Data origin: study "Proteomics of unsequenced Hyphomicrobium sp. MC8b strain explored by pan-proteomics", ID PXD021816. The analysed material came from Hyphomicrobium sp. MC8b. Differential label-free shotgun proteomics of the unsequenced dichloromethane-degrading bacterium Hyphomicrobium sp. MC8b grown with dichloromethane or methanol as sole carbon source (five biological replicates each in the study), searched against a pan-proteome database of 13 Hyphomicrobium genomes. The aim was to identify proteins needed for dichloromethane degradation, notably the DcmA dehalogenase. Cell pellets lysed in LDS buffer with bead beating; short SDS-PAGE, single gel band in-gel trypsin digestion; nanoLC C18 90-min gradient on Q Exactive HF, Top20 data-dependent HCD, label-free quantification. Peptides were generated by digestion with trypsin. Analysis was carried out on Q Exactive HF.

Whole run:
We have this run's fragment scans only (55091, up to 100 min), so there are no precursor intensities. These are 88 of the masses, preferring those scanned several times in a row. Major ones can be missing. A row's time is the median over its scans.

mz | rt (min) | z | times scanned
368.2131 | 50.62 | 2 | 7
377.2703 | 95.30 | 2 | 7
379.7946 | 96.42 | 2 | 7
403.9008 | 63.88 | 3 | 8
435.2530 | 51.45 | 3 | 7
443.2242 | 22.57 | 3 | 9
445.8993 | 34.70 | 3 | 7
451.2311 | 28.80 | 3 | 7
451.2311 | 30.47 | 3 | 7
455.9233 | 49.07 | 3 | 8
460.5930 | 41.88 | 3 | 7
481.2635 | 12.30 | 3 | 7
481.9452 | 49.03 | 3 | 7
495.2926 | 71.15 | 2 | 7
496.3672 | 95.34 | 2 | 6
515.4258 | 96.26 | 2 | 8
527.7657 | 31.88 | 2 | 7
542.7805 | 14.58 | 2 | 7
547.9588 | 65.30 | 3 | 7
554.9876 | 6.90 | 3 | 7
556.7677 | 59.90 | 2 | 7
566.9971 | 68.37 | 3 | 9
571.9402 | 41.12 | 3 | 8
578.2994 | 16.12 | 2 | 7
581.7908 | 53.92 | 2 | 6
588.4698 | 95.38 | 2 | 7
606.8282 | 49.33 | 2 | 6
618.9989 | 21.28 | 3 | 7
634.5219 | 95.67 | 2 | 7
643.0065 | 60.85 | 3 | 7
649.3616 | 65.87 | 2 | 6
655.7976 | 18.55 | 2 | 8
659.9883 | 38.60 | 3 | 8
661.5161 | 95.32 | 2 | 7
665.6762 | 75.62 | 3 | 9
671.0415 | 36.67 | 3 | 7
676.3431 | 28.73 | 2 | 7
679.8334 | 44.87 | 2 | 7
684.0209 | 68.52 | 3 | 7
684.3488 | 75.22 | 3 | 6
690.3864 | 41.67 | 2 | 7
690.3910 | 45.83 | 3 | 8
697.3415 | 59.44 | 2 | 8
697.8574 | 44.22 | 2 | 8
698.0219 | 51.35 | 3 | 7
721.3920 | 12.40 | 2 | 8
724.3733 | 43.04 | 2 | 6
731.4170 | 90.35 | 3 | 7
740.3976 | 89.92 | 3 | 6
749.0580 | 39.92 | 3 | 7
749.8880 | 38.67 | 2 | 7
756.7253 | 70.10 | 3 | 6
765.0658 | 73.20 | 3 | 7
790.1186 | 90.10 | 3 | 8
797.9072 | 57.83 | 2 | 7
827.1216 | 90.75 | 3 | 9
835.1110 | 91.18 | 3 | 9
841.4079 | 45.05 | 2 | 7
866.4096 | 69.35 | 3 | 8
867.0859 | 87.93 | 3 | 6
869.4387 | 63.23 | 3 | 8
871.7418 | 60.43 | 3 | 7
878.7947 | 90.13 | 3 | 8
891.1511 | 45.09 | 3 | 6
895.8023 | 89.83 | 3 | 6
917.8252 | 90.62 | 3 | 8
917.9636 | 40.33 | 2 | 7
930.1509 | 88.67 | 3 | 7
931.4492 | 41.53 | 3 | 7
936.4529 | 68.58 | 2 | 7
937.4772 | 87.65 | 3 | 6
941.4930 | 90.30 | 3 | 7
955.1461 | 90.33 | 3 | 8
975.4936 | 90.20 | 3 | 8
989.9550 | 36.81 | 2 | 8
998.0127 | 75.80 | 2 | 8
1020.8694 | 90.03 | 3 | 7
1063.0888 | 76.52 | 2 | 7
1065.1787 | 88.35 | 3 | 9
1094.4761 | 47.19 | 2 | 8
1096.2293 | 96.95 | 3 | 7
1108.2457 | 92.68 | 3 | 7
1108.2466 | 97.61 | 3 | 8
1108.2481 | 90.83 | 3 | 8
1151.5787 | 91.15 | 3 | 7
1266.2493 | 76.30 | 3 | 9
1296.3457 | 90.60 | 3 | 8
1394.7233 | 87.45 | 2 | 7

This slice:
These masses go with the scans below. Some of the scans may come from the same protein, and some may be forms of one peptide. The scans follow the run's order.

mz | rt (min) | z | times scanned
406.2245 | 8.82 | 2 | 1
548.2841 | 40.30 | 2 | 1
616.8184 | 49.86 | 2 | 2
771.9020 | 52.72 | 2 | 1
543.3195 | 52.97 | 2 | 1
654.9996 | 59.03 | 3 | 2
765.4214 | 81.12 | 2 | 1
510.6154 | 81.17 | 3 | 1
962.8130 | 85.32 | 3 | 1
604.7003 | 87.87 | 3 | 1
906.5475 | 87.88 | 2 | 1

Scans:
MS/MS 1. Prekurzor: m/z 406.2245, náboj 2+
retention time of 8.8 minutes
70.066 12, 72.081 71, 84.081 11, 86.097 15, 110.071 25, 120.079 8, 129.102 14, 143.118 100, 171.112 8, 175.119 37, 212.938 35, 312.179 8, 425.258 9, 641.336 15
Identified fragments:
- 175.119: y1 +R
- 312.179: y2 +H
- 425.258: y3 +L
- 641.336: y5 +DT
- 171.112: b2 +VA
- 143.118: a2
- 72.081: V immonium
- 86.097: L/I immonium
- 110.071: H immonium
Possible sequences:
- VADTLHR (75%)
- another sequence or form (25%)

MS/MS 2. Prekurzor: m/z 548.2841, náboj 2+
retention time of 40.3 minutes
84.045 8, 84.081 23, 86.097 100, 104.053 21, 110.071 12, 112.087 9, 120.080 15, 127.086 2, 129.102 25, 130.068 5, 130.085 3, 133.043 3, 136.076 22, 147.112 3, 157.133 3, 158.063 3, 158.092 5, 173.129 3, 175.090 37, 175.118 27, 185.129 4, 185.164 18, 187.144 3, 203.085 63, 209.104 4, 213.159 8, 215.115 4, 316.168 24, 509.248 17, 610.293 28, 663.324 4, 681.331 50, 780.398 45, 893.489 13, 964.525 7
Identified fragments:
- 175.118: y1 +R
- 509.248: y5
- 610.293: y6 +T
- 681.331: y7 +A
- 780.398: y8 +V
- 893.489: y9 +I
- 964.525: y10 +A
- 203.085: b2 +MA
- 316.168: b3 +I
- 158.092: y1-NH3
- 215.115: y2-NH3
- 663.324: y7-H2O
- 175.090: a2
- 157.133: internal-AI-CO
- 185.129: internal-AI
- 185.164: internal-IV-CO
- 213.159: internal-IV
- 86.097: L/I immonium
- 104.053: M immonium
- 112.087: R-NH3 immonium
- 136.076: Y immonium
Possible sequences:
- MAIVATGGYGR (99%)

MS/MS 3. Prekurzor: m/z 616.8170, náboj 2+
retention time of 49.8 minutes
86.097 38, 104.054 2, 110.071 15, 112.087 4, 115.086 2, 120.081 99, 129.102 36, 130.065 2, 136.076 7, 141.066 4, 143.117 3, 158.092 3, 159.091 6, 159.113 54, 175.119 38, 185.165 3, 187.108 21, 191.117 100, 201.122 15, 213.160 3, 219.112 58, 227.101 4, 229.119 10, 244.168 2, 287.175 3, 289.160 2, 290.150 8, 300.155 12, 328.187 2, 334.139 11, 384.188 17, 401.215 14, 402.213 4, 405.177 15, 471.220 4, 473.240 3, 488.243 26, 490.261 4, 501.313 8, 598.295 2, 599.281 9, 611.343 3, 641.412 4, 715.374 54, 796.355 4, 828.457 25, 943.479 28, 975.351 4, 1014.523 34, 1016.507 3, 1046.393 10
Identified fragments:
- 175.119: y1 +R
- 401.215: y3 +PE
- 488.243: y4 +S
- 715.374: y6 +VQ
- 828.457: y7 +I
- 943.479: y8 +N[Deamidated]
- 1014.523: y9 +A
- 219.112: b2 +AF
- 290.150: b3 +A
- 405.177: b4 +N[Deamidated]
- 158.092: y1-NH3
- 384.188: y3-NH3
- 471.220: y4-NH3
- 598.295: y5-H2O
- 599.281: y5-NH3
- 191.117: a2
- 185.165: internal-IV-CO
- 201.122: internal-N[Deamidated]I-CO
- 213.160: internal-IV
- 227.101: internal-PE
- 229.119: internal-N[Deamidated]I
- 300.155: internal-AN[Deamidated]I
- 328.187: internal-N[Deamidated]IV
- 334.139: internal-FAN[Deamidated]
- 86.097: L/I immonium
- 112.087: R-NH3 immonium
- 120.081: F immonium
Possible sequences:
- AFAN[Deamidated]IVQSPER (99%)

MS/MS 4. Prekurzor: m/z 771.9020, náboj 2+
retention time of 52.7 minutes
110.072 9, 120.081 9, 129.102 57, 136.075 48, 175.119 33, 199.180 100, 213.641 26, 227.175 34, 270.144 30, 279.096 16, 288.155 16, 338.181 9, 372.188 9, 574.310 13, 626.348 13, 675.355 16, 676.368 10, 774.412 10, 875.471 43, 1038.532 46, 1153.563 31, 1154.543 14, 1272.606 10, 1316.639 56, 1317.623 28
Identified fragments:
- 175.119: y1 +R
- 338.181: y2 +Y
- 574.310: y4 +HV
- 675.355: y5 +T
- 875.471: y7 +TV
- 1038.532: y8 +Y
- 1153.563: y9 +D
- 227.175: b2 +LI
- 199.180: a2
- 279.096: internal-YD
- 110.072: H immonium
- 136.075: Y immonium
Possible sequences:
- LIYDYTVTHVYR (99%)

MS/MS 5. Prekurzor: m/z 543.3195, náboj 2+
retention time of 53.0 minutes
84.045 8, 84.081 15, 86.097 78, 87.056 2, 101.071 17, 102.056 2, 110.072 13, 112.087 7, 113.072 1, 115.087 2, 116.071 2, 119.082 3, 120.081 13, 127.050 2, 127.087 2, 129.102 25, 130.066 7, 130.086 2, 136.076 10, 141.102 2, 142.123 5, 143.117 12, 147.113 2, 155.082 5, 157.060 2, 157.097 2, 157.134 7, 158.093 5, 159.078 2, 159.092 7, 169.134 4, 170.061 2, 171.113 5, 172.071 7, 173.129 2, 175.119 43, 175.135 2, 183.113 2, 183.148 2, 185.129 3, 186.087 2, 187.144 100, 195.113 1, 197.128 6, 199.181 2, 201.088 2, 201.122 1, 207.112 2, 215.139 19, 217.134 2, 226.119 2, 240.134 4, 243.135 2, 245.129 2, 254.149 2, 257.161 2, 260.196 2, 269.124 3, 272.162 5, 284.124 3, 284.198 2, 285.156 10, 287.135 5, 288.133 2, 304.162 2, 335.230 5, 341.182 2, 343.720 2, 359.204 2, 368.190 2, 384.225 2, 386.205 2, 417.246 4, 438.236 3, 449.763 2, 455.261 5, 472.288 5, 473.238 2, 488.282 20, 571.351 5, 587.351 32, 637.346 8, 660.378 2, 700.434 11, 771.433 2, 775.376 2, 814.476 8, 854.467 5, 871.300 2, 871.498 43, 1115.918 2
Identified fragments:
- 175.119: y1 +R
- 304.162: y2 +E
- 417.246: y3 +I
- 488.282: y4 +A
- 587.351: y5 +V
- 700.434: y6 +I
- 814.476: y7 +N
- 871.498: y8 +G
- 215.139: b2 +TL
- 272.162: b3 +G
- 386.205: b4 +N
- 158.093: y1-NH3
- 287.135: y2-NH3
- 854.467: y8-NH3
- 197.128: b2-H2O
- 254.149: b3-H2O
- 368.190: b4-H2O
- 187.144: a2
- 143.117: internal-LG-CO
- 157.134: internal-AI-CO
- 171.113: internal-LG
- 172.071: internal-GN
- 185.129: internal-AI
- 243.135: internal-IE
- 284.198: internal-IVA
- 285.156: internal-LGN
- 384.225: internal-GNIV
- 84.045: E-H2O immonium
- 86.097: L/I immonium
- 87.056: N immonium
- 102.056: E immonium
- 112.087: R-NH3 immonium
Possible sequences:
- TLGNIVAIER (99%)

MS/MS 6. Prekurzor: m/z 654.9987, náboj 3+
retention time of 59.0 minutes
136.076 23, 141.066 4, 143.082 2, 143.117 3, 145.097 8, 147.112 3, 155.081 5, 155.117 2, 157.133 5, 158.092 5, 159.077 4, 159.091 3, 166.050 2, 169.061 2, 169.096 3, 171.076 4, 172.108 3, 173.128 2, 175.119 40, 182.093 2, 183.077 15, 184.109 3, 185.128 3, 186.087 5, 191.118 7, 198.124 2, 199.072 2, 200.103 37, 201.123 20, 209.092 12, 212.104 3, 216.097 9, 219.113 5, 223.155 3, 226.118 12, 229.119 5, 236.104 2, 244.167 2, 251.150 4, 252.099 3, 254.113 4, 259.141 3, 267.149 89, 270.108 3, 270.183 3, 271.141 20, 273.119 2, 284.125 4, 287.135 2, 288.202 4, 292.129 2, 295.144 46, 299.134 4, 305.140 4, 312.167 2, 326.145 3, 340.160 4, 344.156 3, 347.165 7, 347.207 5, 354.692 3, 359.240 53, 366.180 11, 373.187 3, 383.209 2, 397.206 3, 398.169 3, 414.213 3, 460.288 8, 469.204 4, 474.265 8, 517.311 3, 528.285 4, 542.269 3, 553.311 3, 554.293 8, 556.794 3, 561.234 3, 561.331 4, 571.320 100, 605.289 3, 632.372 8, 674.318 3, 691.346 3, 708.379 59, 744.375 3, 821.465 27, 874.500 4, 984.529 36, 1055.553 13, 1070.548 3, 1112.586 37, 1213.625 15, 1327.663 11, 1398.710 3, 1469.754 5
Identified fragments:
- 175.119: y1 +R
- 288.202: y2 +I
- 359.240: y3 +A
- 474.265: y4 +D
- 571.320: y5 +P
- 708.379: y6 +H
- 354.692: y6++
- 821.465: y7 +L
- 984.529: y8 +Y
- 1055.553: y9 +A
- 528.285: y9++
- 1112.586: y10 +G
- 556.794: y10++
- 1213.625: y11 +T
- 1327.663: y12 +N
- 1398.710: y13 +A
- 1469.754: y14 +A
- 295.144: b2 +FF
- 366.180: b3 +A
- 158.092: y1-NH3
- 553.311: y5-H2O
- 554.293: y5-NH3
- 691.346: y6-NH3
- 267.149: a2
- 141.066: internal-TG-H2O
- 143.082: internal-AA
- 157.133: internal-AI-CO
- 159.077: internal-TG
- 172.108: internal-AQ-CO
- 185.128: internal-AI
- 186.087: internal-AN
- 191.118: internal-FA-CO
- 200.103: internal-AQ
- 216.097: internal-NT
- 219.113: internal-FA
- 223.155: internal-LH-CO
- 251.150: internal-LH
- 271.141: internal-AQA
- 273.119: internal-NTG
- 284.125: internal-PDA
- 287.135: internal-ANT
- 292.129: internal-GAY
- 344.156: internal-ANTG
- 397.206: internal-PDAI
- 414.213: internal-YLH
- 136.076: Y immonium
Possible sequences:
- FFAQAANTGAYLHPDAIR (99%)

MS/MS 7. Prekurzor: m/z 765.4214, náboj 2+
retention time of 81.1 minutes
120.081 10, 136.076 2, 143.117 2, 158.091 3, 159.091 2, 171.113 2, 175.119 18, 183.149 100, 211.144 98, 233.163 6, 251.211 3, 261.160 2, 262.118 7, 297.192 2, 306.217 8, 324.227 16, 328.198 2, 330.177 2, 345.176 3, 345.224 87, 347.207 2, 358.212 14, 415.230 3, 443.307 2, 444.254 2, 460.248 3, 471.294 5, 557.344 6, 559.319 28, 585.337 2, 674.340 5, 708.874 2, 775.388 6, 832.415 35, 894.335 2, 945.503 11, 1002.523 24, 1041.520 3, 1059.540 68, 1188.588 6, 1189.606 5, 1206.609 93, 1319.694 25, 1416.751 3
Identified fragments:
- 175.119: y1 +R
- 345.224: y3 +GL
- 460.248: y4 +D
- 559.319: y5 +V
- 358.212: y7++ +VG
- 1319.694: y13
- 1416.751: y14 +P
- 708.874: y14++
- 211.144: b2 +IP
- 158.091: y1-NH3
- 328.198: y3-NH3
- 183.149: a2
- 143.117: internal-GL-CO
- 171.113: internal-GL
Possible sequences:
- IPM[Oxidation]GLSISVGVDGLR (55%)
- another sequence or form (45%)

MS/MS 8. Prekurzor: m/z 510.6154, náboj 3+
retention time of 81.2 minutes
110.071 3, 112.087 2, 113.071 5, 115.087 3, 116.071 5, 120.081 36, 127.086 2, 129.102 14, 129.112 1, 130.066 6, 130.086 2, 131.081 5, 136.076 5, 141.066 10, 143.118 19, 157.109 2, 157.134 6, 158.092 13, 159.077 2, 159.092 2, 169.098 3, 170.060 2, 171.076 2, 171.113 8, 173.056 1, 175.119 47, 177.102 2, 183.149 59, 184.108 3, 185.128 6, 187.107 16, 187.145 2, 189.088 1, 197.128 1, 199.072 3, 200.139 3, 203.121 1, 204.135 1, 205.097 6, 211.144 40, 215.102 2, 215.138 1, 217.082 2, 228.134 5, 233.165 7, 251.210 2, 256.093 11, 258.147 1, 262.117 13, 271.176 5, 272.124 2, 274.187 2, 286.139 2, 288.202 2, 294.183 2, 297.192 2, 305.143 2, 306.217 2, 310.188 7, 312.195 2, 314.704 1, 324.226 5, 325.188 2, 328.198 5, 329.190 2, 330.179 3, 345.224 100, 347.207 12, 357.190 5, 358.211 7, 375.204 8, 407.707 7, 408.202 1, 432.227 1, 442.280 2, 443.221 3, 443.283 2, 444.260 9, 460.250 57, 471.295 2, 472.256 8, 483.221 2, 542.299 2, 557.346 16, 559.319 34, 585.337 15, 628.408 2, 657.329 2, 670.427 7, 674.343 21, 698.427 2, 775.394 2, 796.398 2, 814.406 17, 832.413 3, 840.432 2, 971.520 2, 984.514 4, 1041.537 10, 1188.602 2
Identified fragments:
- 175.119: y1 +R
- 288.202: y2 +L
- 345.224: y3 +G
- 460.250: y4 +D
- 559.319: y5 +V
- 358.211: y7++ +VG
- 211.144: b2 +IP
- 971.520: b10
- 157.109: y1-H2O
- 158.092: y1-NH3
- 271.176: y2-NH3
- 328.198: y3-NH3
- 443.221: y4-NH3
- 294.183: b3-CH4SO
- 183.149: a2
- 143.118: internal-GL-CO
- 169.098: internal-SV-H2O
- 171.113: internal-GL
- 173.056: internal-DG
- 187.107: internal-SV
- 215.102: internal-VD
- 258.147: internal-GLS
- 272.124: internal-GVD
- 286.139: internal-DGL
- 112.087: R-NH3 immonium
- 129.112: R immonium
Possible sequences:
- IPM[Oxidation]GLSISVGVDGLR (70%)
- another sequence or form (30%)

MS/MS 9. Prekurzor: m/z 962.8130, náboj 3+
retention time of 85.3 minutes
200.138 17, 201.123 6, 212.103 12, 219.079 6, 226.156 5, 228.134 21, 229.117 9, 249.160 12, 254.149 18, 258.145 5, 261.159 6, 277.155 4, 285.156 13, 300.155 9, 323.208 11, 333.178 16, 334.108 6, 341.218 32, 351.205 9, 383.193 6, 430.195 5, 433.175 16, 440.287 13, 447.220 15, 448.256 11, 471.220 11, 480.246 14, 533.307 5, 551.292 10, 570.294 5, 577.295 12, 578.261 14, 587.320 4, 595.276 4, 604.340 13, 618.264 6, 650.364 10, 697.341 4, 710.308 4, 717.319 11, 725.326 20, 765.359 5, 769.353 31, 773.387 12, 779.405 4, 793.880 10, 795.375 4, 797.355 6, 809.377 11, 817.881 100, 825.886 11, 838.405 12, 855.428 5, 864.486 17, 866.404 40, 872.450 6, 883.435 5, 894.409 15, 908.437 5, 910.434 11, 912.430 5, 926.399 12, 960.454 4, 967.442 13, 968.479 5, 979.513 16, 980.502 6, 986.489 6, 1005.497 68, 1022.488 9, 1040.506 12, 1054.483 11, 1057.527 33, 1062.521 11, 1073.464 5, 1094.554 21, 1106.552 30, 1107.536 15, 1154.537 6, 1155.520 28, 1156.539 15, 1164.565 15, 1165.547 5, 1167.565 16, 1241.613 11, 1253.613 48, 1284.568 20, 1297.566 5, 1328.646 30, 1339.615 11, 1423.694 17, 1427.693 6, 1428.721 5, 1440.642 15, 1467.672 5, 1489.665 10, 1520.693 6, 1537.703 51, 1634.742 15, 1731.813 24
Identified fragments: nothing assigned
Possible sequences: unknown

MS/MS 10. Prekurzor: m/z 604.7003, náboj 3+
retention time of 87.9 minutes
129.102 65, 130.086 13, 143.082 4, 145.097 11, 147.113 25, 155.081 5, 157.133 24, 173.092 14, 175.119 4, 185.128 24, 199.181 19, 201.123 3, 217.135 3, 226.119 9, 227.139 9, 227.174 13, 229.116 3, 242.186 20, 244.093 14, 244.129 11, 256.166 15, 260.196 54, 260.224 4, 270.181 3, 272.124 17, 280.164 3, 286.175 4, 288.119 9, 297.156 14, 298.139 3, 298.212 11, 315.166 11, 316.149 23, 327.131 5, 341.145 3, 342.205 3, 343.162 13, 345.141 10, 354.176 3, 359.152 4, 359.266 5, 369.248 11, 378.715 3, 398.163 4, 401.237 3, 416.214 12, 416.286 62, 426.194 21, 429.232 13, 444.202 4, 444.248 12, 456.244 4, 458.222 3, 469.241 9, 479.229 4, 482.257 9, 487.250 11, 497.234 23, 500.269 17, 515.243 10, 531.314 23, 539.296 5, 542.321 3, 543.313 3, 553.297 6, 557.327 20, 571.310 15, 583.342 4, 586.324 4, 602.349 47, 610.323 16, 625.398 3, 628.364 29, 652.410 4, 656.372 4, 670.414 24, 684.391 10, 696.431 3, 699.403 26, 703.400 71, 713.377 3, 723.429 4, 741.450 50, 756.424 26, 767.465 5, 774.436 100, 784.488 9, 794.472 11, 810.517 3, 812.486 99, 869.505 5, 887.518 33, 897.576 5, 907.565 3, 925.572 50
Identified fragments:
- 147.113: y1 +K
- 260.196: y2 +L
- 359.266: y3 +V
- 416.286: y4 +G
- 531.314: y5 +D
- 602.349: y6 +A
- 703.400: y7 +T
- 774.436: y8 +A
- 887.518: y9 +L
- 242.186: b2 +LK
- 444.248: b4 +SD
- 557.327: b5 +L
- 670.414: b6 +L
- 741.450: b7 +A
- 812.486: b8 +A
- 925.572: b9 +L
- 129.102: y1-H2O
- 130.086: y1-NH3
- 756.424: y8-H2O
- 378.715: y8-H2O++
- 869.505: y9-H2O
- 794.472: b8-H2O
- 907.565: b9-H2O
- 784.488: a8
- 897.576: a9
- 143.082: internal-AA
- 145.097: internal-AT-CO
- 155.081: internal-AT-H2O
- 157.133: internal-LA-CO
- 173.092: internal-AT
- 185.128: internal-LA
- 199.181: internal-LL-CO
- 201.123: internal-DL-CO
- 226.119: internal-ATA-H2O
- 227.174: internal-LL
- 229.116: internal-DL
- 244.093: internal-ADG
- 244.129: internal-ATA
- 256.166: internal-LAA
- 270.181: internal-GVL
- 272.124: internal-DGV
- 286.175: internal-LAT
- 288.119: internal-TAD
- 298.139: internal-SDL-H2O
- 298.212: internal-LLA
- 316.149: internal-SDL
- 342.205: internal-DLL
- 343.162: internal-ADGV
- 345.141: internal-TADG
- 369.248: internal-LLAA
- 429.232: internal-SDLL
Possible sequences:
- LKSDLLAALLATADGVLK (99%)

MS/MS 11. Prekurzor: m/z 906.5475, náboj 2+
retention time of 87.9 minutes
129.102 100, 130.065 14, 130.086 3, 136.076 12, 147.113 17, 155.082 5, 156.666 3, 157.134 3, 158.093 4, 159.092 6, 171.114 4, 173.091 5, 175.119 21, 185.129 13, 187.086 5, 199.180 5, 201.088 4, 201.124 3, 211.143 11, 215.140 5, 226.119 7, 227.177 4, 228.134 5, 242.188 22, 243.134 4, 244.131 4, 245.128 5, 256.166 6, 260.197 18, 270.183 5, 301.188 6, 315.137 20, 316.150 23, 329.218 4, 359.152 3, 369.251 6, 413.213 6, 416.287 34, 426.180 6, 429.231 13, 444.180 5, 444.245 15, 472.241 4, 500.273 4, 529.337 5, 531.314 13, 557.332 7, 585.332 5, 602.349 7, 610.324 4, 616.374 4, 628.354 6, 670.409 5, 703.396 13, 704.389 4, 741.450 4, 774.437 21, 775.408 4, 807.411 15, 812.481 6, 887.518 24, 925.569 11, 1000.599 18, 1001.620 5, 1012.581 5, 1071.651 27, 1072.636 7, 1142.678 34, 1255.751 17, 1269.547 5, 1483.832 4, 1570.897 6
The same neutral mass as scan 10, in a different charge state and at about the same time. Shared peaks include that scan's y1, y2, y4, y5, y6, y7, y8 and y9.
Identified fragments:
- 147.113: y1 +K
- 260.197: y2 +L
- 416.287: y4 +GV
- 531.314: y5 +D
- 602.349: y6 +A
- 703.396: y7 +T
- 774.437: y8 +A
- 887.518: y9 +L
- 1000.599: y10 +L
- 1071.651: y11 +A
- 1142.678: y12 +A
- 1255.751: y13 +L
- 1570.897: y16 +SDL
- 242.188: b2 +LK
- 329.218: b3 +S
- 444.245: b4 +D
- 557.332: b5 +L
- 670.409: b6 +L
- 741.450: b7 +A
- 812.481: b8 +A
- 925.569: b9 +L
- 129.102: y1-H2O
- 130.086: y1-NH3
- 585.332: y6-NH3
- 529.337: a5
- 155.082: internal-AT-H2O
- 157.134: internal-LA-CO
- 173.091: internal-AT
- 185.129: internal-LA
- 199.180: internal-LL-CO
- 226.119: internal-ATA-H2O
- 227.177: internal-LL
- 244.131: internal-ATA
- 256.166: internal-LAA
- 270.183: internal-GVL
- 316.150: internal-SDL
- 369.251: internal-LLAA
- 429.231: internal-SDLL
Possible sequences:
- LKSDLLAALLATADGVLK (99%)

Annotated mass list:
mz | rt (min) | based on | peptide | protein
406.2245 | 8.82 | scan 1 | VADTLHR (uncertain) | -
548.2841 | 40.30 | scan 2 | MAIVATGGYGR | glnD
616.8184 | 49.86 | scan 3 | AFAN[Deamidated]IVQSPER | glnD
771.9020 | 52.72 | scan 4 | LIYDYTVTHVYR | glnD
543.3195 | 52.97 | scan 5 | TLGNIVAIER | glnD
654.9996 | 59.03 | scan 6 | FFAQAANTGAYLHPDAIR | glnD
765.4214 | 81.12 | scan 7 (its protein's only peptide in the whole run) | IPM[Oxidation]GLSISVGVDGLR (uncertain) | General secretion pathway protein M (A0A1I7N4I7), if the peptide is right (rests on one peptide)
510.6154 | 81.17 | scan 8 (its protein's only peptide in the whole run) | IPM[Oxidation]GLSISVGVDGLR (uncertain) | General secretion pathway protein M (A0A1I7N4I7), if the peptide is right (rests on one peptide)
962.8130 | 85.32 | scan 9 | unknown | -
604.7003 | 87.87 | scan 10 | LKSDLLAALLATADGVLK | -
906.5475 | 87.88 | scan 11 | LKSDLLAALLATADGVLK | -

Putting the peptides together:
- Scans 2, 3, 4, 5 and 6: 5 peptides of Bifunctional uridylyltransferase/uridylyl-removing enzyme (glnD, A0A1I7NTU2, Hyphomicrobium facile). These scans cover residues 83-94, 104-114, 410-427, 504-513 and 605-615 of its 933 residues.